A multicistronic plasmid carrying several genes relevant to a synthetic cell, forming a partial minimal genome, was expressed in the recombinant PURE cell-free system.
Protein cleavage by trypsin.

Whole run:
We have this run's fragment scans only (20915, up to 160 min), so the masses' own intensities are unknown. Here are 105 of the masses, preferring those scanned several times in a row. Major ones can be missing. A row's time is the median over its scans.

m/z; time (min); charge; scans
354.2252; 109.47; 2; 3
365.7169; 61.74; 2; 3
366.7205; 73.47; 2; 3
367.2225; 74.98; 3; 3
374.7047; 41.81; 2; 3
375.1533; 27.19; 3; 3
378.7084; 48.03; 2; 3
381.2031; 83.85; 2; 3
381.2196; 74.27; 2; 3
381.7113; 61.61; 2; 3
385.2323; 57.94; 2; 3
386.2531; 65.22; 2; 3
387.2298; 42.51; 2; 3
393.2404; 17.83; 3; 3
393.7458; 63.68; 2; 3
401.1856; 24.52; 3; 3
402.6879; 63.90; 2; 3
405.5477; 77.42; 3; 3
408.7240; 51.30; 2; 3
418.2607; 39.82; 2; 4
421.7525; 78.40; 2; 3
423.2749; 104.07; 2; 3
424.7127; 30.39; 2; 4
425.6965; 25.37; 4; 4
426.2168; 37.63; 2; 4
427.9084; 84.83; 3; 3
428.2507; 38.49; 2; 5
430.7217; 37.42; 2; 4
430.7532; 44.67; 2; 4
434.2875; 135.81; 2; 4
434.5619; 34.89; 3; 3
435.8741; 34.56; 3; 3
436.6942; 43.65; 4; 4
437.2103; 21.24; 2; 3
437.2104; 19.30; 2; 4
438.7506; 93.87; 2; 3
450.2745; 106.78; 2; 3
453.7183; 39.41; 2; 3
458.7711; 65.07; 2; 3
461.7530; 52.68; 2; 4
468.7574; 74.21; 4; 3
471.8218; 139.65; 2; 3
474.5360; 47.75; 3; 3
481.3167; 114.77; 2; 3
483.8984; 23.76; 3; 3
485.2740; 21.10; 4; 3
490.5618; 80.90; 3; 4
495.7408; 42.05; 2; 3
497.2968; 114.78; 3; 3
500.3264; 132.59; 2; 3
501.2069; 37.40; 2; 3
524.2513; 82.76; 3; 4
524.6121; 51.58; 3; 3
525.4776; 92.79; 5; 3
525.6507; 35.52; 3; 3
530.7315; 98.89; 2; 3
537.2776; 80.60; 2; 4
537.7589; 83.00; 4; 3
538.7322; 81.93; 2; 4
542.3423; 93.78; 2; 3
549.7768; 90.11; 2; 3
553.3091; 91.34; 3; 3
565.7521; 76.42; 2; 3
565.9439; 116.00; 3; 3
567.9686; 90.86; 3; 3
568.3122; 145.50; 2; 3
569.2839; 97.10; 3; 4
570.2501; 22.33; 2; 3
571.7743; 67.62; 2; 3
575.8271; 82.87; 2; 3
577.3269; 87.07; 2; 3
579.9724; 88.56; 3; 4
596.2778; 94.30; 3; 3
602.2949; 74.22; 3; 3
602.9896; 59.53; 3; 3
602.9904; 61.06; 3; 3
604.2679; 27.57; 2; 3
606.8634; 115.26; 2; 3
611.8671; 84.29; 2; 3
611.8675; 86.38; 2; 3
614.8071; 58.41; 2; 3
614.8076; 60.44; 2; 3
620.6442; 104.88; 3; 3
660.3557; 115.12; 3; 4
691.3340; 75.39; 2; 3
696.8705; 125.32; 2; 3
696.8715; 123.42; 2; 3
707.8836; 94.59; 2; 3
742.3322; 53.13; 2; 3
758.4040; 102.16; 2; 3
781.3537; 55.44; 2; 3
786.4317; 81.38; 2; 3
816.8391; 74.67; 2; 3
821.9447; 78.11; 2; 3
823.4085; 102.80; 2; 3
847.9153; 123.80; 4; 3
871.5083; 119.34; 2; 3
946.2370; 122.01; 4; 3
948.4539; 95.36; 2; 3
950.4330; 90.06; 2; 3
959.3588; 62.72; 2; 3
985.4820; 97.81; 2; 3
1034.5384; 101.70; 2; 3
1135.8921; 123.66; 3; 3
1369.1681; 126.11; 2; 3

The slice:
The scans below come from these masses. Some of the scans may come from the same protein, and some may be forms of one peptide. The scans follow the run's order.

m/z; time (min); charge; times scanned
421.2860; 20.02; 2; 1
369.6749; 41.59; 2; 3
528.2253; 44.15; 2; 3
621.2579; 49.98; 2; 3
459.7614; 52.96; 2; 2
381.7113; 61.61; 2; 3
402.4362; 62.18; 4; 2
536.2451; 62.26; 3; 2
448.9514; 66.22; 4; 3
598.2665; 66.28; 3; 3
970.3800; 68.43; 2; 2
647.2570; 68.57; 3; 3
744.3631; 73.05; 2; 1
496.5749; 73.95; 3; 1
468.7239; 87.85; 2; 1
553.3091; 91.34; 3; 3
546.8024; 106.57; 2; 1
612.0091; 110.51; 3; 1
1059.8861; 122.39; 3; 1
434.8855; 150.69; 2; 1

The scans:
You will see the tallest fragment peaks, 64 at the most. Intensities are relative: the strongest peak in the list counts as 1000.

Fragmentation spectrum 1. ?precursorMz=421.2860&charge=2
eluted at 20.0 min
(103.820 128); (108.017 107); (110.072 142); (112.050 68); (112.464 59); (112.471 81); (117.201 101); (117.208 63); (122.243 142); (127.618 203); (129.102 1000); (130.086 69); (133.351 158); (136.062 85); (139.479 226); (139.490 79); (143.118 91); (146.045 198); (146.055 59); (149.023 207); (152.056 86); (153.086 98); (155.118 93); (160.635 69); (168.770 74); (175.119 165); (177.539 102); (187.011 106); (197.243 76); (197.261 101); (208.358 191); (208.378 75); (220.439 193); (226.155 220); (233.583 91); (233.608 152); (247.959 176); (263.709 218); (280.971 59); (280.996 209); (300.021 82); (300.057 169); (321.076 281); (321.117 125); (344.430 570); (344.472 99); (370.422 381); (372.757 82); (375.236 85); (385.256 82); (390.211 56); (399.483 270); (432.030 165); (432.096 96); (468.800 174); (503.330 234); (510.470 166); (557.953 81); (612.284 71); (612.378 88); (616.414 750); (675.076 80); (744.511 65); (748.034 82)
Leading candidate: PKIKTVR, probability 0.98
From: Large ribosomal subunit protein bL35 (rpmI, P0A7Q2, Escherichia coli)
Annotated peaks: y5 (616.41); y4 (503.33); b2 (226.16); y1 (175.12); y3 (375.24); y6++ (372.76); y6 (744.51)

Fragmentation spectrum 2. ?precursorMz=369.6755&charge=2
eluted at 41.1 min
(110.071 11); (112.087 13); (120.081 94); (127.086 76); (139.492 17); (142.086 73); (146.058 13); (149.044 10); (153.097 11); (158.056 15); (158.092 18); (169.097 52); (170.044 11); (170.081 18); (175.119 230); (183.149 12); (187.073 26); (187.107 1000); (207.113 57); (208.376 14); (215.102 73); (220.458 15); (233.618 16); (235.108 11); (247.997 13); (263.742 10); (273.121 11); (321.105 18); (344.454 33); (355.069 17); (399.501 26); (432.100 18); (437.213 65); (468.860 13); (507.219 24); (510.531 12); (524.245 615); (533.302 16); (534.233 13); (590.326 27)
Leading candidate: no peptide assigned

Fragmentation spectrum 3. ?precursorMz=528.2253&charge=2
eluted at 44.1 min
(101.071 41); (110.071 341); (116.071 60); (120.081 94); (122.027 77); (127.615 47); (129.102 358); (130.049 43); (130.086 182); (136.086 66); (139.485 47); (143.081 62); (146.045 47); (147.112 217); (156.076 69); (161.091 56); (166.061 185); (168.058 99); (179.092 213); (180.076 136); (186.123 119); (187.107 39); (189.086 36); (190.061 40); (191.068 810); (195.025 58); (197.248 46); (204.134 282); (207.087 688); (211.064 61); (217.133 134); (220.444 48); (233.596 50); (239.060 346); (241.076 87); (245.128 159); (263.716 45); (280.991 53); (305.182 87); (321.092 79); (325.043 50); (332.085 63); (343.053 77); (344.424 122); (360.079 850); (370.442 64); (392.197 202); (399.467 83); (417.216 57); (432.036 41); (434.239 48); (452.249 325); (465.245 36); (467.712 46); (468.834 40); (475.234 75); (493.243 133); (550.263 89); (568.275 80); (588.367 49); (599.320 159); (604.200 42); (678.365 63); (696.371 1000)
Leading candidate: C[Cysteinyl]HPFFTGK, probability 0.90
From: Large ribosomal subunit protein bL31 (rpmE, P0A7N0, Escherichia coli)
Annotated peaks: y6 (696.37); b2 (360.08); y1-H2O (129.10); imm. H (110.07); y4 (452.25); y2 (204.13); y1 (147.11); internal-PFF (392.20); y1-NH3 (130.09); y5 (599.32); internal-PF (245.13); internal-PF-CO (217.13); internal-PFFT (493.24); y2-H2O (186.12); imm. F (120.08); internal-PFFTG (550.26); y3 (305.18); a2 (332.09); y6-H2O (678.37); a1 (195.03); y7++ (417.22); y4-H2O (434.24); b4 (604.20); y2-NH3 (187.11)

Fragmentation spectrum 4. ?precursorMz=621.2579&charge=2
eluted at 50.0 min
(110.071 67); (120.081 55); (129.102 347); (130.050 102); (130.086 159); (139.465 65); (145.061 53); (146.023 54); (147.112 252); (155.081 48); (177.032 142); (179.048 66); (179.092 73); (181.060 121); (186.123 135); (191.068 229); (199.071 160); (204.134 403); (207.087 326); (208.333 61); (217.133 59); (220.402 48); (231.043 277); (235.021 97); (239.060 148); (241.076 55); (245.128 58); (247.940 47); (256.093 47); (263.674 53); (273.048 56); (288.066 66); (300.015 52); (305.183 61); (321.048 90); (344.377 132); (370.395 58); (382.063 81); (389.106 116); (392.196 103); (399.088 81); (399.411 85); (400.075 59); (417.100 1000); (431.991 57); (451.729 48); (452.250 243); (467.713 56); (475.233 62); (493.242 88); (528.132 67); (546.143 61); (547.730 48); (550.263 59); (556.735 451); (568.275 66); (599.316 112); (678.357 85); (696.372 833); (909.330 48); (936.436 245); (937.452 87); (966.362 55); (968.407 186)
Relative to scan 3, the neutral mass is about 186.07 Da heavier. Shared peaks include scan 3's y1, y2, y3, y4, y5 and y6. Moved by the same mass: scan 3's b2 to 546.14.
Leading candidate: C[Glutathione]HPFFTGK, probability 0.85; something else, probability 0.15
From: Large ribosomal subunit protein bL31 (rpmE, P0A7N0, Escherichia coli)
Annotated peaks: y6 (696.37); y2 (204.13); y1-H2O (129.10); y1 (147.11); y4 (452.25); y1-NH3 (130.09); y2-H2O (186.12); y5 (599.32); internal-PFF (392.20); internal-PFFT (493.24); y6-H2O (678.36); b2-H2O (528.13); imm. H (110.07); b2 (546.14); y3 (305.18); internal-PFFTG (550.26); imm. F (120.08)

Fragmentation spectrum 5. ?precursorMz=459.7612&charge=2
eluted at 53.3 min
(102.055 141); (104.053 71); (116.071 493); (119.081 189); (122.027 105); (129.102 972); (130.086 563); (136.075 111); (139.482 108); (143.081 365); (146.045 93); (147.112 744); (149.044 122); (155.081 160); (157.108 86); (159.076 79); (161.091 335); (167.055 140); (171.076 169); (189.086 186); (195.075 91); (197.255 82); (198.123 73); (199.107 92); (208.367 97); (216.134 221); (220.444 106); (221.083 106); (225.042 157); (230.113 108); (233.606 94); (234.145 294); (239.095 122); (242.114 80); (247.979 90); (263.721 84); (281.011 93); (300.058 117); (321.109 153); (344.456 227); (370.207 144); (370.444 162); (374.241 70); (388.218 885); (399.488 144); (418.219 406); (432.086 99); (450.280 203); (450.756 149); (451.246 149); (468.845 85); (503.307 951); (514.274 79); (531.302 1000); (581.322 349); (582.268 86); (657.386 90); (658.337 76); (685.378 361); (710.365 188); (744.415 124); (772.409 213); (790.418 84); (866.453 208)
Leading candidate: RFNIPGSK, probability 0.99
From: Large ribosomal subunit protein bL31 (rpmE, P0A7N0, Escherichia coli)
Annotated peaks: b4 (531.30); y1-H2O (129.10); a4 (503.31); y4 (388.22); y1 (147.11); y1-NH3 (130.09); b3 (418.22); b6 (685.38); y2 (234.15); y2-H2O (216.13); b7 (772.41); precursor-H2O++ (450.76); precursor-NH3++ (451.25); y4-H2O (370.21); a7 (744.42); a6 (657.39); internal-PGS (242.11); b4-NH3 (514.27)

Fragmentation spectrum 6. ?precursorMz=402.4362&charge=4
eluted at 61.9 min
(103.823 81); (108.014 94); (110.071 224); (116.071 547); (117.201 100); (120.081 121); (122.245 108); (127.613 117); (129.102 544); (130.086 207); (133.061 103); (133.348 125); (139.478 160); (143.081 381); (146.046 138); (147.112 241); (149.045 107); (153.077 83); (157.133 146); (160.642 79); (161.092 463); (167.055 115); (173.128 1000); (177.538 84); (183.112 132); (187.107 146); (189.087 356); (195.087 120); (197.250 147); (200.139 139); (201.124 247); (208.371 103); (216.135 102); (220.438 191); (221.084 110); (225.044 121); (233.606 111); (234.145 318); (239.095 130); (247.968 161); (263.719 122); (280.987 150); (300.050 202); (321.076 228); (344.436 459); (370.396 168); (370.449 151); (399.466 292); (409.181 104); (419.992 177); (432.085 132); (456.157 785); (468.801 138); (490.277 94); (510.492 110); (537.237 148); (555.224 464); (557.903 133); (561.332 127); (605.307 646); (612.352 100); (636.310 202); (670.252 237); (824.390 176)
Leading candidate: STVGHDLNLDVC[Cysteinyl]SK, probability 0.90
From: Large ribosomal subunit protein bL31 (rpmE, P0A7N0, Escherichia coli)
Annotated peaks: y3 (456.16); y1-H2O (129.10); y4 (555.22); a2 (161.09); b2 (189.09); y2 (234.15); y1 (147.11); y5 (670.25); imm. H (110.07); y1-NH3 (130.09); b8 (824.39); internal-VGHD (409.18); y2-H2O (216.14)

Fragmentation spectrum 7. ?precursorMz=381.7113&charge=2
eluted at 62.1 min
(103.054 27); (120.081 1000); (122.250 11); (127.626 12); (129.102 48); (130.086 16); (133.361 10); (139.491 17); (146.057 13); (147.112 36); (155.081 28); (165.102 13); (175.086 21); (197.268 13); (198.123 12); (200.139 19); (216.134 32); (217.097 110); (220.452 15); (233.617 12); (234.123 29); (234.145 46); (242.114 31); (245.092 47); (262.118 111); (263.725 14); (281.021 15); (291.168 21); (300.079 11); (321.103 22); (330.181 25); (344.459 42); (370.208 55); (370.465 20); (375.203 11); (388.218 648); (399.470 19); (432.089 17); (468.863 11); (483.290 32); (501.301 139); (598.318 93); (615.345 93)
Compared with scan 5, the neutral mass is about 156.10 Da lighter. Recurring here: that scan's y1, y2 and y4. Moved by the same mass: that scan's b3 to 262.12 (b2 here), b4 to 375.20 (b3 here).
Leading candidate: FNIPGSK, probability 0.99
From: Large ribosomal subunit protein bL31 (rpmE, P0A7N0, Escherichia coli)
Annotated peaks: imm. F (120.08); y4 (388.22); y5 (501.30); b2 (262.12); y6-NH3 (598.32); y6 (615.35); y4-H2O (370.21); y1-H2O (129.10); b2-NH3 (245.09); y2 (234.15); y1 (147.11); y5-H2O (483.29); y2-H2O (216.13); internal-PGS (242.11); a2 (234.12); internal-PG (155.08); y3 (291.17); y1-NH3 (130.09); b3 (375.20)

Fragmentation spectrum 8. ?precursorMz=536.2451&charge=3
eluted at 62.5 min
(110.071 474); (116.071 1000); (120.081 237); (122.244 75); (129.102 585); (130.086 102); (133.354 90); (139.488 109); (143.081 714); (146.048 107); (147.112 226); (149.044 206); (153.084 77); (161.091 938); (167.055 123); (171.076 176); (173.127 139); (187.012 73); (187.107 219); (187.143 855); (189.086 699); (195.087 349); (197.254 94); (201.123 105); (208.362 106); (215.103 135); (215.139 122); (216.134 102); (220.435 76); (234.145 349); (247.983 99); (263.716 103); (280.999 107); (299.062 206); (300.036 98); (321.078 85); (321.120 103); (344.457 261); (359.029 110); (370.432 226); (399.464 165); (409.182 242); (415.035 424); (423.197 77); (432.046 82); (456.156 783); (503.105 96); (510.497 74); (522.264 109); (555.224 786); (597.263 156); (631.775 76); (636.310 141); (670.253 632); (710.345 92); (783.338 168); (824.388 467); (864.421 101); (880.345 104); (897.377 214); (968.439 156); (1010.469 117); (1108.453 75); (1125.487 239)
The same neutral mass as scan 6, in a different charge state. The peaks in common include that scan's b2, b8, y1, y2, y3, y4 and y5.
Leading candidate: STVGHDLNLDVC[Cysteinyl]SK, probability 0.90
From: Large ribosomal subunit protein bL31 (rpmE, P0A7N0, Escherichia coli)
Annotated peaks: a2 (161.09); y4 (555.22); y3 (456.16); b2 (189.09); y5 (670.25); y1-H2O (129.10); imm. H (110.07); b8 (824.39); y2 (234.15); internal-GH (195.09); internal-VGHD (409.18); y9 (1125.49); y1 (147.11); internal-DV-CO (187.11); y7 (897.38); b2-H2O (171.08); y6 (783.34); b6 (597.26); internal-TV-CO (173.13); internal-DV (215.10); y8 (1010.47); internal-TV (201.12); y7-NH3 (880.35); y2-H2O (216.13); y1-NH3 (130.09); b7 (710.35); internal-GHDL (423.20); y10++ (631.78); y9-NH3 (1108.45)

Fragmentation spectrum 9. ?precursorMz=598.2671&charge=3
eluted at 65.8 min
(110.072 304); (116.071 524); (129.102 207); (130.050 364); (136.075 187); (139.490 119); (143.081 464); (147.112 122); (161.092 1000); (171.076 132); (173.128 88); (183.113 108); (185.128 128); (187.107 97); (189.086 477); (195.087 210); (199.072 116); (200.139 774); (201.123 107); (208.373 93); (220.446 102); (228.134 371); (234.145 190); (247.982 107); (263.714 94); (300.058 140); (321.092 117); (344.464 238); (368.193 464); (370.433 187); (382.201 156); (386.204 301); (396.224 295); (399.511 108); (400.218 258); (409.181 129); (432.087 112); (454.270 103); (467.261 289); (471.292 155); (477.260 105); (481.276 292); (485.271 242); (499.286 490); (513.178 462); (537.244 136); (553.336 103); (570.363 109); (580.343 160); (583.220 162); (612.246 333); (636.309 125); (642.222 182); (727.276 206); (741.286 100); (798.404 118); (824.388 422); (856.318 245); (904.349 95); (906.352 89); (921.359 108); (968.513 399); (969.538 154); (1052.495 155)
Relative to scan 6, this peptide measures about 186.06 Da heavier. Recurring here: that scan's b2, b8, y1 and y2. Shifted by that mass: scan 6's y3 to 642.22, y4 to 741.29, y5 to 856.32.
Leading candidate: STVGHDLNLDVC[Glutathione]SK, probability 0.90
From: Large ribosomal subunit protein bL31 (rpmE, P0A7N0, Escherichia coli)
Annotated peaks: a2 (161.09); b2 (189.09); b8 (824.39); imm. H (110.07); y5 (856.32); y1-H2O (129.10); y2 (234.15); y3 (642.22); b10 (1052.50); b2-H2O (171.08); internal-VGHD (409.18); y1 (147.11); y4 (741.29)

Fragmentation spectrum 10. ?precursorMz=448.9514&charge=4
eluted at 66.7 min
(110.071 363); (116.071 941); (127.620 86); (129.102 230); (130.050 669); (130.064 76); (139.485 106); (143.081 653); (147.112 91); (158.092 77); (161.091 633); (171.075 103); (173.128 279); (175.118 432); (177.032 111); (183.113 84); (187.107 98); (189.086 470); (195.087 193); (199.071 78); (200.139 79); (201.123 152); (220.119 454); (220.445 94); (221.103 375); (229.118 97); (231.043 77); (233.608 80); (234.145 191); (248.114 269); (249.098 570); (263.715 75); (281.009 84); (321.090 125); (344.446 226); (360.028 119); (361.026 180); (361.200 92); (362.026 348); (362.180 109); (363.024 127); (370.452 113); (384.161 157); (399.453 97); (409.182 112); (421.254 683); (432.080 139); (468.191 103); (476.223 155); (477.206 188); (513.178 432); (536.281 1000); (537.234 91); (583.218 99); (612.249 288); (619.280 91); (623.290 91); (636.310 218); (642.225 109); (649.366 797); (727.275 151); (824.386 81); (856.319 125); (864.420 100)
Leading candidate: STVGHDLNLDVC[Glutathione]SK, probability 0.40; something else, probability 0.60
From: Large ribosomal subunit protein bL31 (rpmE, P0A7N0, Escherichia coli), if the peptide is right
Annotated peaks: a2 (161.09); b2 (189.09); imm. H (110.07); y1-H2O (129.10); y2 (234.15); y5 (856.32); y3 (642.23); b2-H2O (171.08); y1 (147.11); b8 (824.39)

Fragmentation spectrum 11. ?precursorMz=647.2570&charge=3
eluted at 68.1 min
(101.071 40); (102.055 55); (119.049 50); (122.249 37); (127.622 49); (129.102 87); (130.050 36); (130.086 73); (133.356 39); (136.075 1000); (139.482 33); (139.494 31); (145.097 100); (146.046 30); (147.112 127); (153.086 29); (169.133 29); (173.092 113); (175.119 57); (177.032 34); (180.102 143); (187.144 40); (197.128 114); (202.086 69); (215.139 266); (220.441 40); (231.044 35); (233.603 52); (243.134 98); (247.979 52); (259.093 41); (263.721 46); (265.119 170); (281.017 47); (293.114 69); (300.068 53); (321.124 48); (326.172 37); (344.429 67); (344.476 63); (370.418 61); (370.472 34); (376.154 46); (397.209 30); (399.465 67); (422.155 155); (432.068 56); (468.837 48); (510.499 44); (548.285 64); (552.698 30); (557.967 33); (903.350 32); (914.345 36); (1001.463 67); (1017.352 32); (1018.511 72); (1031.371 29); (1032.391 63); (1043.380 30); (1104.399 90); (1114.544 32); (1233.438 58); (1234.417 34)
Leading candidate: YEEITASCSC[Glutathione]GNVMK, probability 0.40; something else, probability 0.60
From: Large ribosomal subunit protein bL31 (rpmE, P0A7N0, Escherichia coli), if the peptide is right
Annotated peaks: imm. Y (136.08); a2 (265.12); b3 (422.16); y1 (147.11); y1-H2O (129.10); y1-NH3 (130.09); b2 (293.11); y5 (548.29); y9 (1233.44); imm. E (102.06); y7 (1043.38)

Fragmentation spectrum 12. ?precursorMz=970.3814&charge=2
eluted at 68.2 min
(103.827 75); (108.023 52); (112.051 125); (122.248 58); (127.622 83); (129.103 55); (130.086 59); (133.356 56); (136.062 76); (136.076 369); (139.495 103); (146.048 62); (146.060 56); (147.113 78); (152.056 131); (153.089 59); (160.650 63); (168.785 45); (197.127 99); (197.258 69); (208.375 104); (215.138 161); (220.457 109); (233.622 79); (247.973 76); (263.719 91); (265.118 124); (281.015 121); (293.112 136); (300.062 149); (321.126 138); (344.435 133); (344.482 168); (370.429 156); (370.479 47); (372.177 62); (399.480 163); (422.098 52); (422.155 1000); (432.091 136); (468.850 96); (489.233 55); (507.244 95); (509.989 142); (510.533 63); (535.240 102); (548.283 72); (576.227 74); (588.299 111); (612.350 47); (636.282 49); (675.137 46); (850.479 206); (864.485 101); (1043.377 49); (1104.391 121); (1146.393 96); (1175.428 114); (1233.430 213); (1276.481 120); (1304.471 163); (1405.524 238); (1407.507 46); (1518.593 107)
Leading candidate: YEEITASCSC[Glutathione]GNVMK, probability 0.85; something else, probability 0.15
From: Large ribosomal subunit protein bL31 (rpmE, P0A7N0, Escherichia coli)
Annotated peaks: b3 (422.16); imm. Y (136.08); y11 (1405.52); y9 (1233.43); y10 (1304.47); b2 (293.11); a2 (265.12); y12 (1518.59); b4 (535.24); y8 (1146.39); a4 (507.24); y1 (147.11); y5 (548.28); internal-EEI (372.18); y1-NH3 (130.09); y1-H2O (129.10); b5 (636.28); y7 (1043.38)

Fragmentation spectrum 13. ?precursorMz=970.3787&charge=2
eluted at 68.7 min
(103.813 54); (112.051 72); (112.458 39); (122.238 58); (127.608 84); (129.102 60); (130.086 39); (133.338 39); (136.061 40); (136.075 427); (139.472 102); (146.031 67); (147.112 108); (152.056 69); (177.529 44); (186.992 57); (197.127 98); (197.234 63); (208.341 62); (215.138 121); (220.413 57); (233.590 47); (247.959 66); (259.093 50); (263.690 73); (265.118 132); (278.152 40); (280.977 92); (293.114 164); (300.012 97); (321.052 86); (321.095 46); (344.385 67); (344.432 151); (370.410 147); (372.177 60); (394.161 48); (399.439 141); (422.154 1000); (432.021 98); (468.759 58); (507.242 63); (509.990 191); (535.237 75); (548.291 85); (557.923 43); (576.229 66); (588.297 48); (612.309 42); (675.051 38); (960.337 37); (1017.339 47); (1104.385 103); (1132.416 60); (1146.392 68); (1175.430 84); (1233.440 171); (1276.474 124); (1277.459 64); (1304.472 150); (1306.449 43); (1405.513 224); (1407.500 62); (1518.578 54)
The same precursor as scan 12. A modification may sit on another residue here, which would move the fragments between the two sites. Recurring here: scan 12's b4, y1, y5, y8, y9, y10, y11 and y12.
Leading candidate: YEEITASC[Glutathione]SCGNVMK, probability 0.85; something else, probability 0.15
From: Large ribosomal subunit protein bL31 (rpmE, P0A7N0, Escherichia coli)
Annotated peaks: b3 (422.15); imm. Y (136.08); y11 (1405.51); y9 (1233.44); b2 (293.11); y10 (1304.47); a2 (265.12); internal-IT (215.14); y1 (147.11); internal-IT-H2O (197.13); y5 (548.29); b4 (535.24); y8 (1146.39); a4 (507.24); internal-EEI (372.18); y1-H2O (129.10); y12 (1518.58); internal-EE (259.09); a3 (394.16); y2 (278.15); y1-NH3 (130.09)

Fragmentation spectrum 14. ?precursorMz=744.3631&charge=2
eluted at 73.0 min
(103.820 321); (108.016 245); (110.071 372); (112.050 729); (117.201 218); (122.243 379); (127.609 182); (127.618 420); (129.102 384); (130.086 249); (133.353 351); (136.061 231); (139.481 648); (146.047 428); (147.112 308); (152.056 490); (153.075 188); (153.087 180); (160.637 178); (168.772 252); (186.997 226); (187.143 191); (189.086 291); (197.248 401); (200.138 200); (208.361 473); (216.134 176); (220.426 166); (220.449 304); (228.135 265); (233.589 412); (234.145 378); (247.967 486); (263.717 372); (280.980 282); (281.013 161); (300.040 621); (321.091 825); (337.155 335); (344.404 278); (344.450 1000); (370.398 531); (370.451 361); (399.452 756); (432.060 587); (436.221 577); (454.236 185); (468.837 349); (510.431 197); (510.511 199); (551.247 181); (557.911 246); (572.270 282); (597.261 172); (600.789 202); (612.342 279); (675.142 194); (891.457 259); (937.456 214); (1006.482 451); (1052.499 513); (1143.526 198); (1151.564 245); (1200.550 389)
Compared with scan 8, this peptide measures about 119.00 Da lighter. Shared peaks include scan 8's b2, b6, y1 and y2. Shifted by that mass: scan 8's y3 to 337.16, y4 to 436.22, y5 to 551.25, y8 to 891.46, y9 to 1006.48.
Leading candidate: STVGHDLNLDVCSK, probability 0.99
From: Large ribosomal subunit protein bL31 (rpmE, P0A7N0, Escherichia coli)
Annotated peaks: y4 (436.22); b10 (1052.50); y9 (1006.48); y11 (1200.55); y1-H2O (129.10); y2 (234.15); imm. H (110.07); y3 (337.16); y1 (147.11); b2 (189.09); y10++ (572.27); y8 (891.46); y1-NH3 (130.09); b11 (1151.56); y11++ (600.79); y10 (1143.53); y5 (551.25); y2-H2O (216.13); b6 (597.26)

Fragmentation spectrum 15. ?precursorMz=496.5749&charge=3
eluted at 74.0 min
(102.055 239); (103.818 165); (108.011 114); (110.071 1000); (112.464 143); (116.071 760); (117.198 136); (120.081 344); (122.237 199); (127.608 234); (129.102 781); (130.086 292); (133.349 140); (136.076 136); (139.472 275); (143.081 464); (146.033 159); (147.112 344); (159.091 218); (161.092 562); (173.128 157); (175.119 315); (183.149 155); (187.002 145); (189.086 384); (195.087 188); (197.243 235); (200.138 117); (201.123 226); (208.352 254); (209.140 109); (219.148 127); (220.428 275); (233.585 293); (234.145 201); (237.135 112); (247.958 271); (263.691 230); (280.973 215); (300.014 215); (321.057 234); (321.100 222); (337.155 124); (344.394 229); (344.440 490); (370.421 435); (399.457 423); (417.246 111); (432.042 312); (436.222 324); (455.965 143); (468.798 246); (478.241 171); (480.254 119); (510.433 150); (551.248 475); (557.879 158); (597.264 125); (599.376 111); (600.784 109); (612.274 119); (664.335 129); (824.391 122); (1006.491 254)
The same neutral mass as scan 14, in a different charge state. The peaks in common include that scan's b6, y1, y2, y3, y4, y5, y9 and y11++.
Leading candidate: STVGHDLNLDVCSK, probability 0.99
From: Large ribosomal subunit protein bL31 (rpmE, P0A7N0, Escherichia coli)
Annotated peaks: imm. H (110.07); y1-H2O (129.10); a2 (161.09); y5 (551.25); b2 (189.09); y1 (147.11); y4 (436.22); y1-NH3 (130.09); y9 (1006.49); y2 (234.15); y6 (664.34); b6 (597.26); y3 (337.16); b8 (824.39); y11++ (600.78)

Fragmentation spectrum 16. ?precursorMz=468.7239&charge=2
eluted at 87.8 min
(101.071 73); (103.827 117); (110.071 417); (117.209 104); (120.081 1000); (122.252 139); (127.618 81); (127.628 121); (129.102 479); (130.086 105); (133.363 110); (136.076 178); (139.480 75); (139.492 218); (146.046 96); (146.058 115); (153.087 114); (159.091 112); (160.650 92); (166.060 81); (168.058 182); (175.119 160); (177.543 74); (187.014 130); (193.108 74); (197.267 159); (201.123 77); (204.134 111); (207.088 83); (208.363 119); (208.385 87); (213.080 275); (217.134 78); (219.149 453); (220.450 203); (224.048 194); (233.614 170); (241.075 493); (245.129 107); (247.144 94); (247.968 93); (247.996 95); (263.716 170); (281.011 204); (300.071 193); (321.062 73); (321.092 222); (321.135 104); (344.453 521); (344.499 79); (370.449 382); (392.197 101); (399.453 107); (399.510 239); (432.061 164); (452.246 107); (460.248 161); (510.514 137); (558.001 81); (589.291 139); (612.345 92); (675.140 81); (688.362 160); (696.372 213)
Compared with scan 3, this peptide measures about 119.00 Da lighter. Recurring here: scan 3's y2, y4 and y6. Shifted by that mass: scan 3's b2 to 241.08.
Leading candidate: CHPFFTGK, probability 0.90
From: Large ribosomal subunit protein bL31 (rpmE, P0A7N0, Escherichia coli)
Annotated peaks: imm. F (120.08); b2 (241.08); y1-H2O (129.10); imm. H (110.07); a2 (213.08); y6 (696.37); y2 (204.13); y4 (452.25); y1-NH3 (130.09); internal-PFF (392.20)

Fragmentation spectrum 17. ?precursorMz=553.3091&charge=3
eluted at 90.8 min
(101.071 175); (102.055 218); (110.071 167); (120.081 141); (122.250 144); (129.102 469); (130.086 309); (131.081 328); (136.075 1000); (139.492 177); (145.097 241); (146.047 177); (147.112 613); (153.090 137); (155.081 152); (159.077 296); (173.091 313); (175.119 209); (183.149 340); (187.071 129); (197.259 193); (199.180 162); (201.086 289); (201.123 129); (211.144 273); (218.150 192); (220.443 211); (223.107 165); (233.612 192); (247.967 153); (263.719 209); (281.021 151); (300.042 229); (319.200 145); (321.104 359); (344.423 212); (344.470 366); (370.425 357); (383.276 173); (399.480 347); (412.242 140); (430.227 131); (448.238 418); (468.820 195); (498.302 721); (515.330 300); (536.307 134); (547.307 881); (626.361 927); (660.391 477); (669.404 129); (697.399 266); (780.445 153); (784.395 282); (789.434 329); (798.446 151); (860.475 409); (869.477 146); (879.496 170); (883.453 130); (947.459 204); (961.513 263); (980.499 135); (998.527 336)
Leading candidate: VLERSNAVDLIVSDK, probability 0.85; VLERSNVADLIVSDK, probability 0.05
Two adjacent residues could be the other way round.
From: L-aspartate oxidase (nadB, P10902, Escherichia coli)
Annotated peaks, taking the likeliest candidate: precursor-H2O+++ (547.31); b4 (498.30); y1 (147.11); y1-H2O (129.10); y4 (448.24); y7 (789.43); y1-NH3 (130.09); imm. E (102.06); b8 (869.48); y4-H2O (430.23)

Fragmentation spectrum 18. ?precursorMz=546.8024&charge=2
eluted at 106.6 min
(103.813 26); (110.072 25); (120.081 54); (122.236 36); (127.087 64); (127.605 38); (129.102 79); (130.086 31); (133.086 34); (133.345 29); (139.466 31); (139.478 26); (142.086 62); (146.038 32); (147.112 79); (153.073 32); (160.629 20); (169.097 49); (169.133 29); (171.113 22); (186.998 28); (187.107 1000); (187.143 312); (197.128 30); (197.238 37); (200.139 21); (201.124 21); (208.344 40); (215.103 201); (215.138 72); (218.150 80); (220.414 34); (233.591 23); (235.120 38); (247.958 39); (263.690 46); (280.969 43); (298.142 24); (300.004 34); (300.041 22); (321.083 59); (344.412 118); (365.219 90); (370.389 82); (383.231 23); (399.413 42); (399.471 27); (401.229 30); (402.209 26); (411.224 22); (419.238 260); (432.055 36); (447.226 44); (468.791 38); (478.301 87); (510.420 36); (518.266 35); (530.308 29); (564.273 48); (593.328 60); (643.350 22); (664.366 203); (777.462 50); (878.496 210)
Leading candidate: DVTIADLFAK, probability 0.99
From: Glucose-6-phosphate isomerase (pgi, P0A6T2, Escherichia coli)
Annotated peaks: a2 (187.11); internal-TI-CO (187.14); y8 (878.50); y6 (664.37); b2 (215.10); y3 (365.22); y4 (478.30); y2 (218.15); y1-H2O (129.10); y1 (147.11); internal-TI (215.14); y5 (593.33); imm. F (120.08); y7 (777.46); internal-ADLF (447.23); y1-NH3 (130.09); internal-TI-H2O (197.13); b3-H2O (298.14); b4-H2O (411.22); y2-H2O (200.14); y2-NH3 (201.12)

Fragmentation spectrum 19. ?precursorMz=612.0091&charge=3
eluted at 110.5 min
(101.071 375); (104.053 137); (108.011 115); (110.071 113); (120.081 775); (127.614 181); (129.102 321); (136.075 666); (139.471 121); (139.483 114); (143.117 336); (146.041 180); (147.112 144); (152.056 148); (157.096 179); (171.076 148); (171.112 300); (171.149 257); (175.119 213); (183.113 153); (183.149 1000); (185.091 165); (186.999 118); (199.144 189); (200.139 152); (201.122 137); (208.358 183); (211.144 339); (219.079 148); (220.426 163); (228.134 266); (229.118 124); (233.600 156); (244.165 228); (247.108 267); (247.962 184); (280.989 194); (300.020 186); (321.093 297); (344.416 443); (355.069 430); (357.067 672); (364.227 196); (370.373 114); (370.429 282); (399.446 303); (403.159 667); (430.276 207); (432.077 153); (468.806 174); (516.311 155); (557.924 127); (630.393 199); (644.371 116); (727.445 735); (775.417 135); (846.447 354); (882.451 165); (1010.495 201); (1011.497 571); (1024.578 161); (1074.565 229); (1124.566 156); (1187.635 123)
Leading candidate: VADYPFTTLVPSLGVVR, probability 0.90
From: GTPase ObgE/CgtA (obgE, P42641, Escherichia coli) (or a close relative)
Annotated peaks: imm. F (120.08); y7 (727.45); imm. Y (136.08); a2 (143.12); b2 (171.11); y1 (175.12); y4 (430.28); y6 (630.39); y7++ (364.23)
Further peaks fit a co-eluting peptide: EYQVQLDIAMQSGKPK, charge 3, m/z 612.32; its peaks: y1 (147.11); y2 (244.17); y5 (516.31); y6 (644.37); y7 (775.42); y8 (846.45); y10 (1074.57)

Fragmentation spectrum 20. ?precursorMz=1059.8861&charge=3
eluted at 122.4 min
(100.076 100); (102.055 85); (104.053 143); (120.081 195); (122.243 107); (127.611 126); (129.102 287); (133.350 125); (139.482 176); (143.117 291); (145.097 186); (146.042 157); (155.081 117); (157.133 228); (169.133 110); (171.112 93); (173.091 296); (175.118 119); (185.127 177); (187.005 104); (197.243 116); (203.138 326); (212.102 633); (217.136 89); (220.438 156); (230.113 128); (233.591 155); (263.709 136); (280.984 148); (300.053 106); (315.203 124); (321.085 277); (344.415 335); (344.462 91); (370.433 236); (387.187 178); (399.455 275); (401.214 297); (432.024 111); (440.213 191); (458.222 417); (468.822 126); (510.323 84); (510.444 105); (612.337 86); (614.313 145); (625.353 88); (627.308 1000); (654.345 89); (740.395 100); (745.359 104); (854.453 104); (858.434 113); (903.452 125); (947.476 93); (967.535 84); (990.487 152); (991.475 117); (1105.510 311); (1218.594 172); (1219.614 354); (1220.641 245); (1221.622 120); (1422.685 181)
Leading candidate: no reliable match

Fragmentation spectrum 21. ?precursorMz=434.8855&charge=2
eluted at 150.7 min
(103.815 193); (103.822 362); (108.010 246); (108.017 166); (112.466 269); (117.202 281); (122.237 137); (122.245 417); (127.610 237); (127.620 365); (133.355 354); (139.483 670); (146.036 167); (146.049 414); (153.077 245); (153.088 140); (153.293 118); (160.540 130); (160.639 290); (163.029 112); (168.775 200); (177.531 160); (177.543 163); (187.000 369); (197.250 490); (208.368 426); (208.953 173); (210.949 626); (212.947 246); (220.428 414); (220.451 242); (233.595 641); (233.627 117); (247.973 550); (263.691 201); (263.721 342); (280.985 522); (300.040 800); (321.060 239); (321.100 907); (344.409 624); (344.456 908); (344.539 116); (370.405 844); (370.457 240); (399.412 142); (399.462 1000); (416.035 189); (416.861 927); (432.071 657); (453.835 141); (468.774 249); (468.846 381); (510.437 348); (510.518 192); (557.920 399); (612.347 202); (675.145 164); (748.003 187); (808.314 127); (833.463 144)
Leading candidate: unassigned

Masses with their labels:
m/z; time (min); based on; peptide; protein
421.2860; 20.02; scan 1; PKIKTVR; rpmI
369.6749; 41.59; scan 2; unknown; -
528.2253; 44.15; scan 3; C[Cysteinyl]HPFFTGK; rpmE
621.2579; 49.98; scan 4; C[Glutathione]HPFFTGK; rpmE
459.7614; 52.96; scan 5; RFNIPGSK; rpmE
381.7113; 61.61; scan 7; FNIPGSK; rpmE
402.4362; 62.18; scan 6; STVGHDLNLDVC[Cysteinyl]SK; rpmE
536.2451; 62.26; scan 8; STVGHDLNLDVC[Cysteinyl]SK; rpmE
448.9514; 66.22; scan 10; STVGHDLNLDVC[Glutathione]SK (only a guess); rpmE, if the peptide is right
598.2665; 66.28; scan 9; STVGHDLNLDVC[Glutathione]SK; rpmE
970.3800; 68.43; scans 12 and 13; YEEITASCSC[Glutathione]GNVMK; rpmE
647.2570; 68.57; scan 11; YEEITASCSC[Glutathione]GNVMK (only a guess); rpmE, if the peptide is right
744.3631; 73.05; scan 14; STVGHDLNLDVCSK; rpmE
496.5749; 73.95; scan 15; STVGHDLNLDVCSK; rpmE
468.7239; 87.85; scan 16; CHPFFTGK; rpmE
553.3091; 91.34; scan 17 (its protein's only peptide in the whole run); VLERSNAVDLIVSDK; nadB (rests on one peptide)
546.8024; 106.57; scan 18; DVTIADLFAK; pgi
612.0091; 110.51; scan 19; VADYPFTTLVPSLGVVR; obgE (or a close relative)
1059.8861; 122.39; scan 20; unknown; -
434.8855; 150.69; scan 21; unknown; -

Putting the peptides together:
- Scans 3, 4, 5, 6, 7, 8, 9, 12, 13, 14, 15 and 16: 5 peptides of Large ribosomal subunit protein bL31 (rpmE, P0A7N0, Escherichia coli). These scans cover residues 9-23, 26-47 and 63-70 of its 70 residues. Scans 10 and 11 may belong here too.